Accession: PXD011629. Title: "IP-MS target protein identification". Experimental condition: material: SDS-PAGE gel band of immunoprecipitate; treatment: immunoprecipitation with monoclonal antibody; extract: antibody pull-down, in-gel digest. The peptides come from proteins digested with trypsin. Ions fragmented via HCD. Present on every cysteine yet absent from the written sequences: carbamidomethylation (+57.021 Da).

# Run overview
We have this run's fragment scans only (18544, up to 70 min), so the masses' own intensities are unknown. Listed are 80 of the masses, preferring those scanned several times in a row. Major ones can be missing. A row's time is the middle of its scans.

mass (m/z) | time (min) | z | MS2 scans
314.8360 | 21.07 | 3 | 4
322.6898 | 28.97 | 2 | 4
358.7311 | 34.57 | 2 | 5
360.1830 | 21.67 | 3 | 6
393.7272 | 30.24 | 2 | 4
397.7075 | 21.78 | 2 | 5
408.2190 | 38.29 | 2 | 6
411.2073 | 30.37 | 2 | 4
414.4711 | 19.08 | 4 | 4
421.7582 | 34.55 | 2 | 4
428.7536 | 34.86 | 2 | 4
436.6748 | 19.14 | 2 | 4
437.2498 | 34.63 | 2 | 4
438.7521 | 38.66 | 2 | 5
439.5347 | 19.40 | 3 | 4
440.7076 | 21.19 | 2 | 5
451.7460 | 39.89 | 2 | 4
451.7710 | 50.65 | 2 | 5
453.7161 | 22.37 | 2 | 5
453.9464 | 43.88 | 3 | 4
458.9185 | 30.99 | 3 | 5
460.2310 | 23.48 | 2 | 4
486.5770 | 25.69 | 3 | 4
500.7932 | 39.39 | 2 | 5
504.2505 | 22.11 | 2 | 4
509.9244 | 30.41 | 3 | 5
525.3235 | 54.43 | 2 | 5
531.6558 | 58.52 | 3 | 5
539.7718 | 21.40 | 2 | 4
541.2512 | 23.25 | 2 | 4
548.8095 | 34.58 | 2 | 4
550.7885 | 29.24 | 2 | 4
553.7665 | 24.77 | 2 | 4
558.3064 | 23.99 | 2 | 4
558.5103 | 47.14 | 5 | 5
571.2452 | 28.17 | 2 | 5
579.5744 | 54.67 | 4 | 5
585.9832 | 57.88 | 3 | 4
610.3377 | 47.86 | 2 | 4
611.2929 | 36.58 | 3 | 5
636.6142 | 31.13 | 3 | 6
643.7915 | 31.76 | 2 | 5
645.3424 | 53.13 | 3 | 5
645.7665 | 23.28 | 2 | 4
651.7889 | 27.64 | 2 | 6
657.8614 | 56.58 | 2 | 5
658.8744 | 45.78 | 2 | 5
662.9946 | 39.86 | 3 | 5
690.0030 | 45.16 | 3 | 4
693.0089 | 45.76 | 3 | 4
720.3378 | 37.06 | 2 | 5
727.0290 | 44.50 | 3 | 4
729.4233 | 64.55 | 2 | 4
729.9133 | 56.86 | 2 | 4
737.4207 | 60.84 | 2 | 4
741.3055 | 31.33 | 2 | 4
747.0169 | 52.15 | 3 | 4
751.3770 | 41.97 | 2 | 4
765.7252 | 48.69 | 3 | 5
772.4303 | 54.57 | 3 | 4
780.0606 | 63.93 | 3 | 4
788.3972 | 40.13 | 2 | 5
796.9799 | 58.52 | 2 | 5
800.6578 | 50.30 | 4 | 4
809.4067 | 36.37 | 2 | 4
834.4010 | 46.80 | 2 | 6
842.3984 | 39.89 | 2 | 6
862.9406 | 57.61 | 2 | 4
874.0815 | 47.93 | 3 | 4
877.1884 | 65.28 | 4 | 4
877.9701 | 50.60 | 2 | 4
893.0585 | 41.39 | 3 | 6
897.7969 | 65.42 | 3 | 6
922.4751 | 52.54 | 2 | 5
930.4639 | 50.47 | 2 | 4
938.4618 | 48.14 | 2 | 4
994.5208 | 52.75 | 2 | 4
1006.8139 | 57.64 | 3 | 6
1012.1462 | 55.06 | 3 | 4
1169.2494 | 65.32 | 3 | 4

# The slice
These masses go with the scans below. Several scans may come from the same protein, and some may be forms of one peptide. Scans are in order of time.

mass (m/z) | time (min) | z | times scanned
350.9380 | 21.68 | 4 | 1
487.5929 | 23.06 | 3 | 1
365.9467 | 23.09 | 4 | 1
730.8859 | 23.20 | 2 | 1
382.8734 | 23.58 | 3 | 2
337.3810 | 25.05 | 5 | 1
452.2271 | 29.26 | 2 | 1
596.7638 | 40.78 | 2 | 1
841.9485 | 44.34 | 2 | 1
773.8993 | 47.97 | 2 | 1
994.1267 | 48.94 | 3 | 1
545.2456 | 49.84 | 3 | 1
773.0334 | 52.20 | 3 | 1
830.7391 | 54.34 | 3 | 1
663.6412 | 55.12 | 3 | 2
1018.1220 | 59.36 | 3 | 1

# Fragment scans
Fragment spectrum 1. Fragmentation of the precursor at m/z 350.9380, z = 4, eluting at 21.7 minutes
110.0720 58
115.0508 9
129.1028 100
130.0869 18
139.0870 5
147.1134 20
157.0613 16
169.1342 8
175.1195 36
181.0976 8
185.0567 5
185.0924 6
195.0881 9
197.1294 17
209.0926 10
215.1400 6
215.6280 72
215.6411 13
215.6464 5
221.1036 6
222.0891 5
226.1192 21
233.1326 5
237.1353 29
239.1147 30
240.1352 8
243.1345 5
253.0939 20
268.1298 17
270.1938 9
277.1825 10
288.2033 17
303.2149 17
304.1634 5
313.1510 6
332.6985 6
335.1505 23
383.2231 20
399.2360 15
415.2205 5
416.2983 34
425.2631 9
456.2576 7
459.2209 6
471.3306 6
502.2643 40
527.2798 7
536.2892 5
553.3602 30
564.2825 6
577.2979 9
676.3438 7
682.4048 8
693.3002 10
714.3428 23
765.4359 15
Peak identities: 147.1134: y1 | 303.2149: y2 | 416.2983: y3 | 553.3602: y4 | 277.1825: y4²⁺ | 682.4048: y5 | 415.2205: y6²⁺ | 536.2892: y8²⁺ | 459.2209: b4 | 129.1028: y1-H2O | 130.0869: y1-NH3 | 332.6985: y5-H2O²⁺ | 765.4359: y6-CH4SO | 383.2231: y6-CH4SO²⁺ | 527.2798: y8-H2O²⁺ | 185.0567: b2-NH3 | 313.1510: b3-NH3 | 110.0720: immonium H
Top candidate: SNKEIM(ox)EHIRK - 99%
Protein: Small ribosomal subunit protein mS25 (MRPS25, P82663, Homo sapiens)

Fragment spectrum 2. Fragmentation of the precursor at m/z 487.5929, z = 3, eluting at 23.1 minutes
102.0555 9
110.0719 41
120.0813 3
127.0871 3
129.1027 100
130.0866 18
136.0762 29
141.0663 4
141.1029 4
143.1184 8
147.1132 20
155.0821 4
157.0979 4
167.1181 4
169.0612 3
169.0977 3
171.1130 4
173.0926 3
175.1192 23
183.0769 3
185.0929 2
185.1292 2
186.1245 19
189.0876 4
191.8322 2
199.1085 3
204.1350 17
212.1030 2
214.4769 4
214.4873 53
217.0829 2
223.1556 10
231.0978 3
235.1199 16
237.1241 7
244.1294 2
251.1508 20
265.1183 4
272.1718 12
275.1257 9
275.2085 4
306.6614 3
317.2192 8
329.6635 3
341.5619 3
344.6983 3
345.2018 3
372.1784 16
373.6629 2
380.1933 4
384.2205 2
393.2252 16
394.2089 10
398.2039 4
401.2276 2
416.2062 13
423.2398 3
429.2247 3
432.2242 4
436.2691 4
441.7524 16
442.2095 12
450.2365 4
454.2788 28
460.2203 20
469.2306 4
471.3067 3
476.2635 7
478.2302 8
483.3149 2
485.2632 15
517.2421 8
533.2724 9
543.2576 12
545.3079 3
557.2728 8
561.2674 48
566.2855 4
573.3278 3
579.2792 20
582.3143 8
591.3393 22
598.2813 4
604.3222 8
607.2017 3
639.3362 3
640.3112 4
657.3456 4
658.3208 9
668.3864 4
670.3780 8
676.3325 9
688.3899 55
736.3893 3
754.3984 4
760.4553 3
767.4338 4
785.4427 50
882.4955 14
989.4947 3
Peak identities: 147.1132: y1 | 204.1350: y2 | 317.2192: y3 | 454.2788: y4 | 591.3393: y5 | 688.3899: y6 | 344.6983: y6²⁺ | 785.4427: y7 | 393.2252: y7²⁺ | 882.4955: y8 | 441.7524: y8²⁺ | 478.2302: b4 | 579.2792: b5 | 676.3325: b6 | 129.1027: y1-H2O | 130.0866: y1-NH3 | 186.1245: y2-H2O | 436.2691: y4-H2O | 169.0612: b2-H2O | 460.2203: b4-H2O | 561.2674: b5-H2O | 658.3208: b6-H2O | 329.6635: b6-H2O²⁺ | 989.4947: b9-H2O | 102.0555: a1 | 450.2365: a4 | 143.1184: internal IG-CO | 171.1130: internal IG | 199.1085: internal TP | 223.1556: internal HI-CO | 235.1199: internal PH | 237.1241: internal YT-CO | 251.1508: internal HI | 265.1183: internal YT | 275.1257: internal HH | 372.1784: internal PHH | 429.2247: internal PPPH | 469.2306: internal PPHH | 485.2632: internal PHHI | 566.2855: internal PPPHH | 582.3143: internal PPHHI | 639.3362: internal PPHHIG | 110.0719: immonium H | 136.0762: immonium Y
Top candidate: EGKYTPPPHHIGK - 99%
Protein: NADH dehydrogenase [ubiquinone] iron-sulfur protein 5 (NDUFS5, O43920, Homo sapiens)

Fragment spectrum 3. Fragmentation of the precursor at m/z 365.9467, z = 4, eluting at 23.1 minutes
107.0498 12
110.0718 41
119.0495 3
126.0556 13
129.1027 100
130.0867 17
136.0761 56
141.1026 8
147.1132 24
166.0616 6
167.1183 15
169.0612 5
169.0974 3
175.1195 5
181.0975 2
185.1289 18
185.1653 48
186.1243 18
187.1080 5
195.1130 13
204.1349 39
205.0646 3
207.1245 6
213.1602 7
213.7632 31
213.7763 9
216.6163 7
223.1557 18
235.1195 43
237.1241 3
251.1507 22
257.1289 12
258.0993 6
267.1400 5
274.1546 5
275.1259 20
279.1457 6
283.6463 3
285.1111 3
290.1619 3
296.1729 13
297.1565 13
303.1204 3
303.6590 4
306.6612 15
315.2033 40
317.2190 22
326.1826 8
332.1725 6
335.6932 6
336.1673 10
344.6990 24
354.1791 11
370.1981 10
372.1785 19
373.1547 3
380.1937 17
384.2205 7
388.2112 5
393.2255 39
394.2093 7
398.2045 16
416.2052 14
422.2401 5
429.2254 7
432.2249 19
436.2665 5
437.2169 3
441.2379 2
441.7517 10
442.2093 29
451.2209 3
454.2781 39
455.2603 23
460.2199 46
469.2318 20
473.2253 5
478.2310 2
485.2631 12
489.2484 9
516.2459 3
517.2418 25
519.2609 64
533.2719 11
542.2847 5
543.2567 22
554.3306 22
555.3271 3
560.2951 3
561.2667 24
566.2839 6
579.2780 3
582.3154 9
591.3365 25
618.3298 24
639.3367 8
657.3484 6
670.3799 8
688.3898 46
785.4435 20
Same neutral mass as scan 2, at another charge and at about the same time. The peaks in common include scan 2's y3, y4, y5, y6, y6²⁺, y7, y7²⁺ and y8²⁺.
Peak identities: 147.1132: y1 | 204.1349: y2 | 317.2190: y3 | 454.2781: y4 | 591.3365: y5 | 296.1729: y5²⁺ | 688.3898: y6 | 344.6990: y6²⁺ | 785.4435: y7 | 393.2255: y7²⁺ | 441.7517: y8²⁺ | 478.2310: b4 | 579.2780: b5 | 129.1027: y1-H2O | 130.0867: y1-NH3 | 186.1243: y2-H2O | 187.1080: y2-NH3 | 436.2665: y4-H2O | 169.0612: b2-H2O | 297.1565: b3-H2O | 460.2199: b4-H2O | 561.2667: b5-H2O | 332.1725: internal PPH | 372.1785: internal PHH | 388.2112: internal HHI | 429.2254: internal PPPH | 469.2318: internal PPHH | 485.2631: internal PHHI | 542.2847: internal PHHIG | 566.2839: internal PPPHH | 582.3154: internal PPHHI | 639.3367: internal PPHHIG | 110.0718: immonium H | 136.0761: immonium Y
Top candidate: EGKYTPPPHHIGK - 99%
Protein: NADH dehydrogenase [ubiquinone] iron-sulfur protein 5 (NDUFS5, O43920, Homo sapiens)

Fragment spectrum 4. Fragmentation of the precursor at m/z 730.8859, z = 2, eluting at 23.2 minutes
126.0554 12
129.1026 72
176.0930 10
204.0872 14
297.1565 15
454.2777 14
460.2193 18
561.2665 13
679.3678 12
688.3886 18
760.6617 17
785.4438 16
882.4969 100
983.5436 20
Same neutral mass as scan 2, in a different charge state and at about the same time. Shared peaks include that scan's y4, y6, y7 and y8.
Peak identities: 454.2777: y4 | 688.3886: y6 | 785.4438: y7 | 882.4969: y8 | 983.5436: y9 | 129.1026: y1-H2O | 297.1565: b3-H2O | 460.2193: b4-H2O | 561.2665: b5-H2O | 679.3678: internal PPPHHI
Top candidate: EGKYTPPPHHIGK - 90%
Protein: NADH dehydrogenase [ubiquinone] iron-sulfur protein 5 (NDUFS5, O43920, Homo sapiens)

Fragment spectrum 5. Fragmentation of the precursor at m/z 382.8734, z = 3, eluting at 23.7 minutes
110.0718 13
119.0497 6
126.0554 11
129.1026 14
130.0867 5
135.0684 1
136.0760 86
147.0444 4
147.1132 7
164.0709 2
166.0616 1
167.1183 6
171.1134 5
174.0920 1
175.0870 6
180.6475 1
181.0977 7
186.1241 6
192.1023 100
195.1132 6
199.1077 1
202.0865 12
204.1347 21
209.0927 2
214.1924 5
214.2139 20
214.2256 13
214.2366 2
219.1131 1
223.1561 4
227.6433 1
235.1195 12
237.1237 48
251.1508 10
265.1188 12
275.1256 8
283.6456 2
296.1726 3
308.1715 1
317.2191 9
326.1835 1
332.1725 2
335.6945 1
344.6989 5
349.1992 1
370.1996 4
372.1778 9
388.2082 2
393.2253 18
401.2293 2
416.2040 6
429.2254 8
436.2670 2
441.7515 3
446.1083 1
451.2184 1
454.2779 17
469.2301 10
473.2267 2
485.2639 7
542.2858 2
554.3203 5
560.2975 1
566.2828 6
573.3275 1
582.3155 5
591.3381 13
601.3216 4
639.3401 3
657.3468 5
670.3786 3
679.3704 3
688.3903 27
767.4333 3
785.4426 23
Compared with scan 2, this peptide measures about 314.16 Da lighter. The peaks in common include scan 2's y3, y4, y5, y6, y6²⁺, y7, y7²⁺ and y8²⁺. Shifted by that mass: that scan's b5 to 265.1188 (b2 here).
Peak identities: 147.1132: y1 | 204.1347: y2 | 317.2191: y3 | 454.2779: y4 | 227.6433: y4²⁺ | 591.3381: y5 | 296.1726: y5²⁺ | 688.3903: y6 | 344.6989: y6²⁺ | 785.4426: y7 | 393.2253: y7²⁺ | 441.7515: y8²⁺ | 265.1188: b2 | 129.1026: y1-H2O | 130.0867: y1-NH3 | 186.1241: y2-H2O | 436.2670: y4-H2O | 237.1237: a2 | 167.1183: internal PP-CO | 171.1134: internal IG | 181.0977: internal TP-H2O | 195.1132: internal PP | 199.1077: internal TP | 223.1561: internal HI-CO | 235.1195: internal PH | 251.1508: internal HI | 275.1256: internal HH | 308.1715: internal HIG | 332.1725: internal PPH | 372.1778: internal PHH | 388.2082: internal HHI | 429.2254: internal PPPH | 469.2301: internal PPHH | 485.2639: internal PHHI | 542.2858: internal PHHIG | 566.2828: internal PPPHH | 582.3155: internal PPHHI | 639.3401: internal PPHHIG | 679.3704: internal PPPHHI | 110.0718: immonium H | 136.0760: immonium Y
Top candidate: YTPPPHHIGK - 99%
Protein: NADH dehydrogenase [ubiquinone] iron-sulfur protein 5 (NDUFS5, O43920, Homo sapiens)

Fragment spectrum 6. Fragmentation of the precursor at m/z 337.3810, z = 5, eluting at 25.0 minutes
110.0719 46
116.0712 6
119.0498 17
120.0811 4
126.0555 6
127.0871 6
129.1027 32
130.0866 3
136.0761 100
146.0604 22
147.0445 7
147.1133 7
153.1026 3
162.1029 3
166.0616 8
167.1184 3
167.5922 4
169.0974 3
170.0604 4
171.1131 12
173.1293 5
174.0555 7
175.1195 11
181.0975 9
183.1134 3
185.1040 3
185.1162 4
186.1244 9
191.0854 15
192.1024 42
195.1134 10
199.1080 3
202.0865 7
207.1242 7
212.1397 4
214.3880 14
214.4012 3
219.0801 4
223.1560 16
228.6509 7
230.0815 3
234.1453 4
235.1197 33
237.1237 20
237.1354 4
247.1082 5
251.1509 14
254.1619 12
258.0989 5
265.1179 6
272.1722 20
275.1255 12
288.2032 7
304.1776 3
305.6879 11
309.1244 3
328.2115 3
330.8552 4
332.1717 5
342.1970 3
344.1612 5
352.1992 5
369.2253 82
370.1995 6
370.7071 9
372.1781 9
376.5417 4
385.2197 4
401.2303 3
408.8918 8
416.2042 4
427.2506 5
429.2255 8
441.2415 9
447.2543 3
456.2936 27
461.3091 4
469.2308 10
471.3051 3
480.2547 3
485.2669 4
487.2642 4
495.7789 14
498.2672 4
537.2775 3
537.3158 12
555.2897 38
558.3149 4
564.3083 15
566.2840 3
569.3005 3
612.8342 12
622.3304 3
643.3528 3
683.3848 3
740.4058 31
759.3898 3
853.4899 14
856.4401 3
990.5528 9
Against scan 5, the neutral mass is about 536.27 Da heavier. Recurring here: scan 5's b2. Moved by the same mass, divided by the ion's charge: scan 5's y1 to 683.3848 (y6 here), y2 to 740.4058 (y7 here), y3 to 853.4899 (y8 here), y4 to 990.5528 (y9 here), y4²⁺ to 495.7789 (y9²⁺ here).
Peak identities: 116.0712: y1 | 272.1722: y2 | 369.2253: y3 | 185.1162: y3²⁺ | 498.2672: y4 | 555.2897: y5 | 683.3848: y6 | 342.1970: y6²⁺ | 740.4058: y7 | 370.7071: y7²⁺ | 853.4899: y8 | 427.2506: y8²⁺ | 990.5528: y9 | 495.7789: y9²⁺ | 330.8552: y9³⁺ | 564.3083: y10²⁺ | 376.5417: y10³⁺ | 612.8342: y11²⁺ | 408.8918: y11³⁺ | 441.2415: y12³⁺ | 265.1179: b2 | 254.1619: y2-H2O | 352.1992: y3-NH3 | 480.2547: y4-H2O | 537.2775: y5-H2O | 487.2642: y9-NH3²⁺ | 247.1082: b2-H2O | 344.1612: b3-H2O | 237.1237: a2 | 167.1184: internal PP-CO | 171.1131: internal IG | 181.0975: internal TP-H2O | 186.1244: internal GK | 195.1134: internal PP | 199.1080: internal TP | 207.1242: internal PH-CO | 223.1560: internal HI-CO | 235.1197: internal PH | 251.1509: internal HI | 275.1255: internal HH | 332.1717: internal PPH | 372.1781: internal PHH | 429.2255: internal PPPH | 469.2308: internal PPHH | 566.2840: internal PPPHH | 110.0719: immonium H | 136.0761: immonium Y
Top candidate: YTPPPHHIGKGEPRP - 99%
Protein: NADH dehydrogenase [ubiquinone] iron-sulfur protein 5 (NDUFS5, O43920, Homo sapiens)

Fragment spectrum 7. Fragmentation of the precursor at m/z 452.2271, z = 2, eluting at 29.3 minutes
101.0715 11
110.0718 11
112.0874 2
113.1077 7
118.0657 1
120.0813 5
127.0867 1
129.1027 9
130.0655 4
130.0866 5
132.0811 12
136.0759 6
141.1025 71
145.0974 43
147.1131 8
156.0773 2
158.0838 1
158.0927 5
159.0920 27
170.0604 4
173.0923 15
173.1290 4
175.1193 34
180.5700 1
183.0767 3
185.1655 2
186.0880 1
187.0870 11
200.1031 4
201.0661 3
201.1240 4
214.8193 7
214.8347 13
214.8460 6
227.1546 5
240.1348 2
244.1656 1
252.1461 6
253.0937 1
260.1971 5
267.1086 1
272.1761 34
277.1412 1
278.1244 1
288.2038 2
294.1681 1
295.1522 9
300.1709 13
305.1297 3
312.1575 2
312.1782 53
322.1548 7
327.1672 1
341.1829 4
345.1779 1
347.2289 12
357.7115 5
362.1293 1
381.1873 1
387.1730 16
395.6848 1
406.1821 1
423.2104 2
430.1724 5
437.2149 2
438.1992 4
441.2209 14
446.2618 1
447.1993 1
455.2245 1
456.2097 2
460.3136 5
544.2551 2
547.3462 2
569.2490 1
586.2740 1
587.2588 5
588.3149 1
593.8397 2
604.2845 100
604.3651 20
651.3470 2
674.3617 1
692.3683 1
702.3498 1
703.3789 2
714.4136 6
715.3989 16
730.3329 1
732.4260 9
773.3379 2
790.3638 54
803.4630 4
Peak identities: none made
Top candidate: unassigned

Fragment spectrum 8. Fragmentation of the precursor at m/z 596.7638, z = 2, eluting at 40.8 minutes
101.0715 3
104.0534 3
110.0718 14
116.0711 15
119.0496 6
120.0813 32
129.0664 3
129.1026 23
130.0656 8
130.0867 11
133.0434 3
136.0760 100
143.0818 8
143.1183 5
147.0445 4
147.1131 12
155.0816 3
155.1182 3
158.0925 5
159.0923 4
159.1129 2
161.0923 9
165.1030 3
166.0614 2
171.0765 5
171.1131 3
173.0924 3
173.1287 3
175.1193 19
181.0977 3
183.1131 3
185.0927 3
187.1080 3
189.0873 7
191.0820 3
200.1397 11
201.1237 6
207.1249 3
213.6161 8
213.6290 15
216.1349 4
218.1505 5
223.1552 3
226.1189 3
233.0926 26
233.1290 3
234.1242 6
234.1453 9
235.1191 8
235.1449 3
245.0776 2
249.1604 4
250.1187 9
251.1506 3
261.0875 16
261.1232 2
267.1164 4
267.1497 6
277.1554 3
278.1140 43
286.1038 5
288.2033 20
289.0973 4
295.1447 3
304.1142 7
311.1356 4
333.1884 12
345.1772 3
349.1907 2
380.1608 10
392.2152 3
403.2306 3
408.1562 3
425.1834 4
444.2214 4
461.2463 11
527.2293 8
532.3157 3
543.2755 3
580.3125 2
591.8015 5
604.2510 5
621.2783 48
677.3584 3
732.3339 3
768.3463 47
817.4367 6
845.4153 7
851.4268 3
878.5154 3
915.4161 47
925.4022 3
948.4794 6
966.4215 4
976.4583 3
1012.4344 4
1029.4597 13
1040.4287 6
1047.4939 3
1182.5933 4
Peak identities: 175.1193: y1 | 333.1884: y3 | 461.2463: y4 | 621.2783: y5 | 768.3463: y6 | 915.4161: y7 | 1029.4597: y8 | 278.1140: b2 | 425.1834: b3 | 158.0925: y1-NH3 | 444.2214: y4-NH3 | 604.2510: y5-NH3 | 1012.4344: y8-NH3 | 261.0875: b2-NH3 | 408.1562: b3-NH3 | 250.1187: a2 | 267.1497: internal FF-CO | 289.0973: internal CQ | 295.1447: internal FF | 101.0715: immonium Q | 120.0813: immonium F | 133.0434: immonium C(cam) | 136.0760: immonium Y
Top candidate: YNFFCQGTR - 99%
Protein: Very long chain fatty acid elongase 5 (ELOVL5, Q9NYP7, Homo sapiens)

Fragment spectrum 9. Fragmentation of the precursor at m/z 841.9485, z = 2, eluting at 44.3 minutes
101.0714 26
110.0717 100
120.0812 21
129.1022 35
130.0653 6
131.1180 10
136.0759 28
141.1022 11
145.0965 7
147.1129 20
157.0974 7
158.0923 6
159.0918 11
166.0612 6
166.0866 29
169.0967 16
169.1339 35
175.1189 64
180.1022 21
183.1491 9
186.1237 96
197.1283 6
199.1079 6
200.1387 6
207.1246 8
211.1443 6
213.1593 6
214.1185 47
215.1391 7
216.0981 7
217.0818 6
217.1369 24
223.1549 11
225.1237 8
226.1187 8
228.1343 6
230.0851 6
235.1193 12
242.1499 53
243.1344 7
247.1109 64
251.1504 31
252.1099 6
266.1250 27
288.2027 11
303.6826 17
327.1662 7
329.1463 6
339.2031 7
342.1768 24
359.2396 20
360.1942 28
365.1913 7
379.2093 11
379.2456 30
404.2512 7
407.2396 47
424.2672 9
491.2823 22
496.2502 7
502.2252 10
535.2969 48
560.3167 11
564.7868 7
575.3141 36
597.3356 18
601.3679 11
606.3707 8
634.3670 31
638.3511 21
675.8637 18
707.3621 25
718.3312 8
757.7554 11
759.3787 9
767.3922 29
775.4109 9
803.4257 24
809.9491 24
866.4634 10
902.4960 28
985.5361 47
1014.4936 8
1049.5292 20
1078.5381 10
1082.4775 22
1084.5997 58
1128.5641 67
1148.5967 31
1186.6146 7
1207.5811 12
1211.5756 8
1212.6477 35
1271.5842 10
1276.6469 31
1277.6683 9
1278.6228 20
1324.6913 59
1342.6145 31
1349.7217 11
Peak identities: 175.1189: y1 | 288.2027: y2 | 359.2396: y3 | 575.3141: y5 | 803.4257: y7 | 902.4960: y8 | 1049.5292: y9 | 1148.5967: y10 | 1276.6469: y11 | 707.3621: y12²⁺ | 157.0974: b2 | 407.2396: b4 | 535.2969: b5 | 634.3670: b6 | 158.0923: y1-NH3 | 985.5361: y9-CH4SO | 1084.5997: y10-CH4SO | 1349.7217: y12-CH4SO | 129.1022: a2 | 379.2456: a4 | 606.3707: a6 | 809.9491: precursor-CH4SO²⁺ | 360.1942: internal M(ox)VL | 365.1913: internal HQV | 379.2093: internal LHQ | 101.0714: immonium Q | 110.0717: immonium H
Top candidate: GVLHQVM(ox)VLDSEALR - 99%
Protein: DnaJ homolog subfamily C member 11 (DNAJC11, Q9NVH1, Homo sapiens)

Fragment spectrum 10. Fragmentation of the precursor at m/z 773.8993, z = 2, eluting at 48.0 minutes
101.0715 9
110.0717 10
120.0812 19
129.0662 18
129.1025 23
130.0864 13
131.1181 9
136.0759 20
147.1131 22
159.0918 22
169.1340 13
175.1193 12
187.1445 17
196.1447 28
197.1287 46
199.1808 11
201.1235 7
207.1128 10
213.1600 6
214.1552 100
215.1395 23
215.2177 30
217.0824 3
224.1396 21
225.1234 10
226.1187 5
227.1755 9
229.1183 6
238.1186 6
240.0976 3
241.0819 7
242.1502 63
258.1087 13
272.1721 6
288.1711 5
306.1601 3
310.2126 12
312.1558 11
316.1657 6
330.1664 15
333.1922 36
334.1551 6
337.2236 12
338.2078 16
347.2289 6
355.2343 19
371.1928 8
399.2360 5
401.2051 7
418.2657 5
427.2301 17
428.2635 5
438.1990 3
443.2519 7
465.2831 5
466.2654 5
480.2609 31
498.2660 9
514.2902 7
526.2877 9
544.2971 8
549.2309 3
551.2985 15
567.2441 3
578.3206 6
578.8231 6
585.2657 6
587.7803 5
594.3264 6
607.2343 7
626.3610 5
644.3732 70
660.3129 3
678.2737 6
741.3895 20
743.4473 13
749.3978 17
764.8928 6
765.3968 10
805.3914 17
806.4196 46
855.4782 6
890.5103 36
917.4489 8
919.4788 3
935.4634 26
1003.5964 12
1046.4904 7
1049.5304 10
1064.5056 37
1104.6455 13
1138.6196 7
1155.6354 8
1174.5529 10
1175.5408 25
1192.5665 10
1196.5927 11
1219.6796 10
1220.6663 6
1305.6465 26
Peak identities: 147.1131: y1 | 333.1922: y2 | 480.2609: y3 | 551.2985: y4 | 749.3978: y6 | 806.4196: y7 | 935.4634: y8 | 1064.5056: y9 | 1192.5665: y10 | 1305.6465: y11 | 242.1502: b2 | 355.2343: b3 | 129.1025: y1-H2O | 130.0864: y1-NH3 | 316.1657: y2-NH3 | 917.4489: y8-H2O | 1046.4904: y9-H2O | 1174.5529: y10-H2O | 1175.5408: y10-NH3 | 587.7803: y10-H2O²⁺ | 224.1396: b2-H2O | 225.1234: b2-NH3 | 337.2236: b3-H2O | 338.2078: b3-NH3 | 465.2831: b4-H2O | 466.2654: b4-NH3 | 594.3264: b5-H2O | 1049.5304: b10-H2O | 1196.5927: b11-H2O | 101.0715: a1 | 214.1552: a2 | 764.8928: precursor-H2O²⁺ | 199.1808: internal IL-CO | 227.1755: internal IL | 240.0976: internal QE-H2O | 258.1087: internal QE | 306.1601: internal FW-CO | 334.1551: internal FW | 371.1928: internal LQE | 120.0812: immonium F | 159.0918: immonium W | 765.3968: precursor-H2O²⁺ M+1
Top candidate: QILQEEGPTAFWK - 99%
Protein: Mitochondrial thiamine pyrophosphate carrier (SLC25A19, Q9HC21, Homo sapiens)

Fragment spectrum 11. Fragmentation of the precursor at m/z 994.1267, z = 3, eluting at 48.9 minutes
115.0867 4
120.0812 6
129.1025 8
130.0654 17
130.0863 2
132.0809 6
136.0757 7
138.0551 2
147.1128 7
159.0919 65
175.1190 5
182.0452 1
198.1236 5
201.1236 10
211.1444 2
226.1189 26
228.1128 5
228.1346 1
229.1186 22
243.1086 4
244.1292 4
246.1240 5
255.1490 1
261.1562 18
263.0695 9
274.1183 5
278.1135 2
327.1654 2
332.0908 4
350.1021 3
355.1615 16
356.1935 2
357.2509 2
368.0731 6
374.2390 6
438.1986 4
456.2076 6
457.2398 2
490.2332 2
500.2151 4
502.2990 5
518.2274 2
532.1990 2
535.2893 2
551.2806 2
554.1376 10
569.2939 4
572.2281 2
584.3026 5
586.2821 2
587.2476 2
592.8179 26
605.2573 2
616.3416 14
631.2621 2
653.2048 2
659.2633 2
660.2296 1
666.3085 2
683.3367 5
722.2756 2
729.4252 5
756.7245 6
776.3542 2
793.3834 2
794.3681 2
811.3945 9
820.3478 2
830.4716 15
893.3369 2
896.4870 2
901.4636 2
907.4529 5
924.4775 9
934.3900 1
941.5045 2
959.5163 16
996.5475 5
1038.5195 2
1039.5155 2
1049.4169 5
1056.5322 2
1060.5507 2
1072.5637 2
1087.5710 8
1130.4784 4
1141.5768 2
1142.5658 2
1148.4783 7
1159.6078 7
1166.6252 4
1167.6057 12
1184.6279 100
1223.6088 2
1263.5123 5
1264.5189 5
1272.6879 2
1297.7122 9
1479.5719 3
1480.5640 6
Peak identities: 147.1128: y1 | 261.1562: y2 | 374.2390: y3 | 502.2990: y4 | 616.3416: y5 | 729.4252: y6 | 830.4716: y7 | 959.5163: y8 | 1087.5710: y9 | 1184.6279: y10 | 592.8179: y10²⁺ | 1297.7122: y11 | 229.1186: b2 | 518.2274: b5 | 605.2573: b6 | 820.3478: b8 | 934.3900: b9 | 1049.4169: b10 | 1148.4783: b11 | 1263.5123: b12 | 129.1025: y1-H2O | 130.0863: y1-NH3 | 244.1292: y2-NH3 | 941.5045: y8-H2O | 535.2893: y9-H2O²⁺ | 1166.6252: y10-H2O | 1167.6057: y10-NH3 | 584.3026: y10-NH3²⁺ | 500.2151: b5-H2O | 587.2476: b6-H2O | 1130.4784: b11-H2O | 1479.5719: b14-H2O | 1480.5640: b14-NH3 | 201.1236: a2 | 490.2332: a5 | 198.1236: internal PQ-CO | 211.1444: internal IP | 226.1189: internal PQ | 228.1346: internal LN | 243.1086: internal QN | 246.1240: internal SW-CO | 263.0695: internal DM(ox) | 274.1183: internal SW | 332.0908: internal DM(ox)S-H2O | 350.1021: internal DM(ox)S | 355.1615: internal PQE | 356.1935: internal LNQ | 456.2076: internal PQET | 457.2398: internal TLNQ | 569.2939: internal PQETL | 683.3367: internal PQETLN | 159.0919: immonium W | 1264.5189: b12 M+1
Top candidate: VEMGTSSQNDVDM(ox)SWIPQETLNQINK - 99%
Protein: Translocon-associated protein subunit alpha (SSR1, P43307, Homo sapiens)

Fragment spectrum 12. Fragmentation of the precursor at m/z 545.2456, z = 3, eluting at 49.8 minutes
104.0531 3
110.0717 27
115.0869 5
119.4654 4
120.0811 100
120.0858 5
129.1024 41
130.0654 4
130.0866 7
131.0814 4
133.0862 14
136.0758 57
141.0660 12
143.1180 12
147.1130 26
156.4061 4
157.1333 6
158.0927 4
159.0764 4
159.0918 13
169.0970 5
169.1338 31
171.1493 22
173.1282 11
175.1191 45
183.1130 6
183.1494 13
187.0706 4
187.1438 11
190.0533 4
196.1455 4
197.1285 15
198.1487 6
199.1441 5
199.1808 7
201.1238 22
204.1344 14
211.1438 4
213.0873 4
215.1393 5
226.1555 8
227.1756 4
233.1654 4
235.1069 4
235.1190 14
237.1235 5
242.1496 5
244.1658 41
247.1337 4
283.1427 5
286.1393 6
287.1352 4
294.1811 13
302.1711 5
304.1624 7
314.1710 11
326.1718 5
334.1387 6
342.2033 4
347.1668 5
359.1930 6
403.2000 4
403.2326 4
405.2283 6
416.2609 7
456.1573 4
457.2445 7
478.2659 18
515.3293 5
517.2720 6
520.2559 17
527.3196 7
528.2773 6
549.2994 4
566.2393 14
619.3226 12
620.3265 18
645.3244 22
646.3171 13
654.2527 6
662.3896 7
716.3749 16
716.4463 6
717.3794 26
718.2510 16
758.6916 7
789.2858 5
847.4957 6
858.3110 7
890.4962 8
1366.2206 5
Peak identities: 147.1130: y1 | 294.1811: y2 | 457.2445: y3 | 645.3244: y5 | 190.0533: b1 | 456.1573: b3 | 718.2510: b5 | 789.2858: b6 | 129.1024: y1-H2O | 130.0866: y1-NH3 | 654.2527: b5-CH4SO | 858.3110: b7-H2O | 302.1711: internal LST | 334.1387: internal FDA | 359.1930: internal ASLS | 104.0531: immonium M | 110.0717: immonium H | 120.0811: immonium F | 136.0758: immonium Y
Top candidate: (ac)-M(ox)EHFDASLSTYFK - 99%
Protein: Very long chain fatty acid elongase 5 (ELOVL5, Q9NYP7, Homo sapiens)

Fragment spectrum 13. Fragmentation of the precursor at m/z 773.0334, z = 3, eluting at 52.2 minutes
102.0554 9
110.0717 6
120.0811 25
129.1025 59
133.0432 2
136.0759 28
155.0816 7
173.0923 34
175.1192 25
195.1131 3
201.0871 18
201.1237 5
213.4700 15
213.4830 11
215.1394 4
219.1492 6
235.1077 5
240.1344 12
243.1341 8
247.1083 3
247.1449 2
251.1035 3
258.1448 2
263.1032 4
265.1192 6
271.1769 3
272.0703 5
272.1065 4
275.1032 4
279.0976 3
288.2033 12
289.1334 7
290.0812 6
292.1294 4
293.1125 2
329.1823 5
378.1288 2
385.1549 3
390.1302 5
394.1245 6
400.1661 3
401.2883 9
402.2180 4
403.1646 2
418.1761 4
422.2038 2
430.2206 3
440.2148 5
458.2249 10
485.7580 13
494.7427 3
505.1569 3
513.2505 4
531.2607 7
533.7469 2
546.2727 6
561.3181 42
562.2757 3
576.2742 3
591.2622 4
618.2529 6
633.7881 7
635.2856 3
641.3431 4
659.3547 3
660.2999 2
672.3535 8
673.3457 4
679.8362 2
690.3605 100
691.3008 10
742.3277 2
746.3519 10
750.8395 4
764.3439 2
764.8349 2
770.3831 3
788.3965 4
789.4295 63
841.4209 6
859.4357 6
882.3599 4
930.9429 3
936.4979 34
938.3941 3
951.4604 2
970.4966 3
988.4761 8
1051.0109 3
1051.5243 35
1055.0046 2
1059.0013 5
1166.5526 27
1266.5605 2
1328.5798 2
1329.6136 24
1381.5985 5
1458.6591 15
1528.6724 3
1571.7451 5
Peak identities: 175.1192: y1 | 288.2033: y2 | 401.2883: y3 | 561.3181: y4 | 690.3605: y5 | 789.4295: y6 | 936.4979: y7 | 1051.5243: y8 | 1166.5526: y9 | 1329.6136: y10 | 1458.6591: y11 | 1571.7451: y12 | 1059.0013: y16²⁺ | 201.0871: b2 | 329.1823: b3 | 458.2249: b4 | 618.2529: b5 | 746.3519: b6 | 859.4357: b7 | 430.2206: b7²⁺ | 988.4761: b8 | 494.7427: b8²⁺ | 576.2742: b9²⁺ | 1266.5605: b10 | 633.7881: b10²⁺ | 1381.5985: b11 | 691.3008: b11²⁺ | 1528.6724: b12 | 764.8349: b12²⁺ | 271.1769: y2-NH3 | 672.3535: y5-H2O | 440.2148: b4-H2O | 841.4209: b7-H2O | 173.0923: a2 | 215.1394: internal IE-CO | 219.1492: internal FV-CO | 235.1077: internal DF-CO | 240.1344: internal EK-H2O | 243.1341: internal IE | 247.1449: internal FV | 251.1035: internal YD-CO | 258.1448: internal EK | 263.1032: internal DF | 265.1192: internal EY-CO | 272.0703: internal EC-H2O | 275.1032: internal EY-H2O | 279.0976: internal YD | 289.1334: internal CK | 290.0812: internal EC | 293.1125: internal EY | 378.1288: internal DDF | 385.1549: internal ECL-H2O | 394.1245: internal YDD | 400.1661: internal KEC-H2O | 402.2180: internal CKI | 403.1646: internal ECL | 418.1761: internal KEC | 531.2607: internal ECKI | 546.2727: internal KECK | 102.0554: immonium E | 120.0811: immonium F | 133.0432: immonium C(cam) | 136.0759: immonium Y
Top candidate: AEKECKIEYDDFVECLLR - 99%
Protein: NADH dehydrogenase [ubiquinone] iron-sulfur protein 5 (NDUFS5, O43920, Homo sapiens)

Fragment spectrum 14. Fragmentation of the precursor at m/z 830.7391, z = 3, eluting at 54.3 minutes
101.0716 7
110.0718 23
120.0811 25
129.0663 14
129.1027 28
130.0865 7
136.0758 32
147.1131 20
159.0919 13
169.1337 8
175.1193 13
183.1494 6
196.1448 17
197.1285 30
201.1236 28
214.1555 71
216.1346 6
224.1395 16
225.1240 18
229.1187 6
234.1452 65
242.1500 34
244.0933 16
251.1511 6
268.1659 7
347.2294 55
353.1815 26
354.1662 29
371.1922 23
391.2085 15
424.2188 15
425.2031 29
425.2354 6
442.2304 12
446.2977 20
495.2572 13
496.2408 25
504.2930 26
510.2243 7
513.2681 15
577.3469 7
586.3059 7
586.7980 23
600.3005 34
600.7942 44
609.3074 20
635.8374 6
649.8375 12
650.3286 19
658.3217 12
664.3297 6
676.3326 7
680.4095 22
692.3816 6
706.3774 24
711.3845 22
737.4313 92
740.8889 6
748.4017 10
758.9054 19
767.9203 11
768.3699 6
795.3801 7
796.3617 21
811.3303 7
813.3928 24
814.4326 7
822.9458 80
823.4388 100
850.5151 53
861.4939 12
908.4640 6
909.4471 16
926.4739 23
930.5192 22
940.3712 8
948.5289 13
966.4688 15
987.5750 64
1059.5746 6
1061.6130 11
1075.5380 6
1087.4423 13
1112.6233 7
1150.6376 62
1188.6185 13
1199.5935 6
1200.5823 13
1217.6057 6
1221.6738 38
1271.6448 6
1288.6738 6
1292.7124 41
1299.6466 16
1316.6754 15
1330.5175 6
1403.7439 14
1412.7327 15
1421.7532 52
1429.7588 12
Peak identities: 147.1131: y1 | 510.2243: y4 | 811.3303: y6 | 940.3712: y7 | 1087.4423: y8 | 1330.5175: y10 | 577.3469: b5 | 861.4939: b8 | 948.5289: b9 | 1061.6130: b10 | 129.1027: y1-H2O | 130.0865: y1-NH3 | 930.5192: b9-H2O | 101.0716: immonium Q | 110.0718: immonium H | 120.0811: immonium F | 159.0919: immonium W
Top candidate: LNIHVGNISLVDQFEWDM(ox)SEK - 85%
Protein: SWI/SNF-related matrix-associated actin-dependent regulator of chromatin subfamily B member 1 (SMARCB1, Q12824, Homo sapiens) (or a close relative)

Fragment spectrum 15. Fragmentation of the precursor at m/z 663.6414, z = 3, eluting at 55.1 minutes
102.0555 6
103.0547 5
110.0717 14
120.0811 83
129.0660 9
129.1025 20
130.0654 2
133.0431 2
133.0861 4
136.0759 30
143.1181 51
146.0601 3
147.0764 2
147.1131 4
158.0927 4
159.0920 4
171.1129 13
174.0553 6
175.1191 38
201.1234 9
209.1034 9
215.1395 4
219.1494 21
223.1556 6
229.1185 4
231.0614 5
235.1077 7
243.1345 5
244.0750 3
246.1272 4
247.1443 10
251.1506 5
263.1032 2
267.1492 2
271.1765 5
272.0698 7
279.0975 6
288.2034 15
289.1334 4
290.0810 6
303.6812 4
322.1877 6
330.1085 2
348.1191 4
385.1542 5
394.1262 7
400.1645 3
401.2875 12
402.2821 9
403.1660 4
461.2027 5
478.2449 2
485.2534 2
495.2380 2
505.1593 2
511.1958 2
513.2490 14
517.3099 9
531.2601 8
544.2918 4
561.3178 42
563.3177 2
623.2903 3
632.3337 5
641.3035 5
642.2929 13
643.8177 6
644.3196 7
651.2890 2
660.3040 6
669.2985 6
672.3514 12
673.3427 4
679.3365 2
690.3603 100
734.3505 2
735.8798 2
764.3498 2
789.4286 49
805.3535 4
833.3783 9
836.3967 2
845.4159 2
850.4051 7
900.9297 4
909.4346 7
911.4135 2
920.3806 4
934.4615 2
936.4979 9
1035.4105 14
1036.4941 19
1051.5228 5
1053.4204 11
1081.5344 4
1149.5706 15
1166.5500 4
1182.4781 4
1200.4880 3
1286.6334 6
Compared with scan 13, this peptide measures about 328.18 Da lighter. Recurring here: that scan's y2, y3, y4, y5, y6, y7, y8 and y9. Moved by the same mass: scan 13's b5 to 290.0810 (b2 here), b7 to 531.2601 (b4 here), b8 to 660.3040 (b5 here), b11 to 1053.4204 (b8 here), b12 to 1200.4880 (b9 here).
Peak identities: 175.1191: y1 | 288.2034: y2 | 401.2875: y3 | 561.3178: y4 | 690.3603: y5 | 789.4286: y6 | 936.4979: y7 | 1051.5228: y8 | 1166.5500: y9 | 290.0810: b2 | 531.2601: b4 | 660.3040: b5 | 1053.4204: b8 | 1200.4880: b9 | 158.0927: y1-NH3 | 271.1765: y2-NH3 | 544.2918: y4-NH3 | 672.3514: y5-H2O | 272.0698: b2-H2O | 400.1645: b3-H2O | 513.2490: b4-H2O | 642.2929: b5-H2O | 805.3535: b6-H2O | 920.3806: b7-H2O | 1035.4105: b8-H2O | 1182.4781: b9-H2O | 102.0555: a1 | 201.1234: internal VE-CO | 215.1395: internal IE-CO | 219.1494: internal FV-CO | 229.1185: internal VE | 231.0614: internal DD | 235.1077: internal DF-CO | 243.1345: internal IE | 247.1443: internal FV | 263.1032: internal DF | 279.0975: internal YD | 289.1334: internal CK | 385.1542: internal ECL-H2O | 394.1262: internal YDD | 403.1660: internal ECL | 120.0811: immonium F | 133.0431: immonium C(cam) | 136.0759: immonium Y
Top candidate: ECKIEYDDFVECLLR - 99%
Protein: NADH dehydrogenase [ubiquinone] iron-sulfur protein 5 (NDUFS5, O43920, Homo sapiens)

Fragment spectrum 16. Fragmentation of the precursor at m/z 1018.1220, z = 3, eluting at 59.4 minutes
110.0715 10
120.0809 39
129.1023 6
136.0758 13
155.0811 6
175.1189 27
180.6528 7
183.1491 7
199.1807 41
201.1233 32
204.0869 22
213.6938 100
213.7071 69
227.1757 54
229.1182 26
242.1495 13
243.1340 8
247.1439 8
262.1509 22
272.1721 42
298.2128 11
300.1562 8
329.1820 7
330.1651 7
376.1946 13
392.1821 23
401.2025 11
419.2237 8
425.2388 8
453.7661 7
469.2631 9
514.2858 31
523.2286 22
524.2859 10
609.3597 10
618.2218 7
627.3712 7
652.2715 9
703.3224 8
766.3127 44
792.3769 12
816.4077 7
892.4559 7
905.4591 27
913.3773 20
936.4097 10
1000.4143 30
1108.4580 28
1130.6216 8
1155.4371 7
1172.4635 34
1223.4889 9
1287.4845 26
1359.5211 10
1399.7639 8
Peak identities: 175.1189: y1 | 262.1509: y2 | 376.1946: y3 | 523.2286: y4 | 652.2715: y5 | 766.3127: y6 | 913.3773: y7 | 1000.4143: y8 | 1172.4635: y10 | 1287.4845: y11 | 227.1757: b2 | 298.2128: b3 | 514.2858: b5 | 627.3712: b6 | 905.4591: b8 | 1108.4580: y10-CH4SO | 1155.4371: y10-NH3 | 1223.4889: y11-CH4SO | 609.3597: b6-H2O | 199.1807: a2 | 201.1233: internal DI-CO | 229.1182: internal DI | 242.1495: internal LQ | 243.1340: internal EI | 329.1820: internal LQS | 330.1651: internal SEI | 392.1821: internal IYD | 401.2025: internal LASE | 120.0809: immonium F | 136.0758: immonium Y
Top candidate: LLASEIYDILQSSNM(ox)ADGDSFNEM(ox)NSR - 99%
Protein: Armadillo repeat-containing protein 1 (ARMC1, Q9NVT9, Homo sapiens)

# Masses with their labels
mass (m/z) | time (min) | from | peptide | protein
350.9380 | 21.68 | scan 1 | SNKEIM(ox)EHIRK | MRPS25
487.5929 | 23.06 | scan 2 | EGKYTPPPHHIGK | NDUFS5
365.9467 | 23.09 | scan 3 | EGKYTPPPHHIGK | NDUFS5
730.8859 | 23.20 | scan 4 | EGKYTPPPHHIGK | NDUFS5
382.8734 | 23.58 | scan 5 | YTPPPHHIGK | NDUFS5
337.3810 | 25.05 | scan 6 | YTPPPHHIGKGEPRP | NDUFS5
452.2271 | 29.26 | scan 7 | unknown | -
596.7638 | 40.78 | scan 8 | YNFFCQGTR | ELOVL5
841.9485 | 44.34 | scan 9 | GVLHQVM(ox)VLDSEALR | DNAJC11
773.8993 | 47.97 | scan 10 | QILQEEGPTAFWK | SLC25A19
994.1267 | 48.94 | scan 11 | VEMGTSSQNDVDM(ox)SWIPQETLNQINK | SSR1
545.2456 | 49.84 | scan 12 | (ac)-M(ox)EHFDASLSTYFK | ELOVL5
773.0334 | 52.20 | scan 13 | AEKECKIEYDDFVECLLR | NDUFS5
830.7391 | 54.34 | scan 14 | LNIHVGNISLVDQFEWDM(ox)SEK | SMARCB1 (or a close relative)
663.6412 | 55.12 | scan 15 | ECKIEYDDFVECLLR | NDUFS5
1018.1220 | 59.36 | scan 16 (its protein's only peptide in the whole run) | LLASEIYDILQSSNM(ox)ADGDSFNEM(ox)NSR | ARMC1 (rests on one peptide)

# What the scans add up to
- Scans 2, 3, 4, 5, 6, 13 and 15: 5 peptides of NADH dehydrogenase [ubiquinone] iron-sulfur protein 5 (NDUFS5, O43920, Homo sapiens). These scans cover residues 52-69 and 89-106 of its 106 residues.
- Scans 8 and 12: 2 peptides of Very long chain fatty acid elongase 5 (ELOVL5, Q9NYP7, Homo sapiens). These scans cover residues 1-13 and 92-100 of its 299 residues.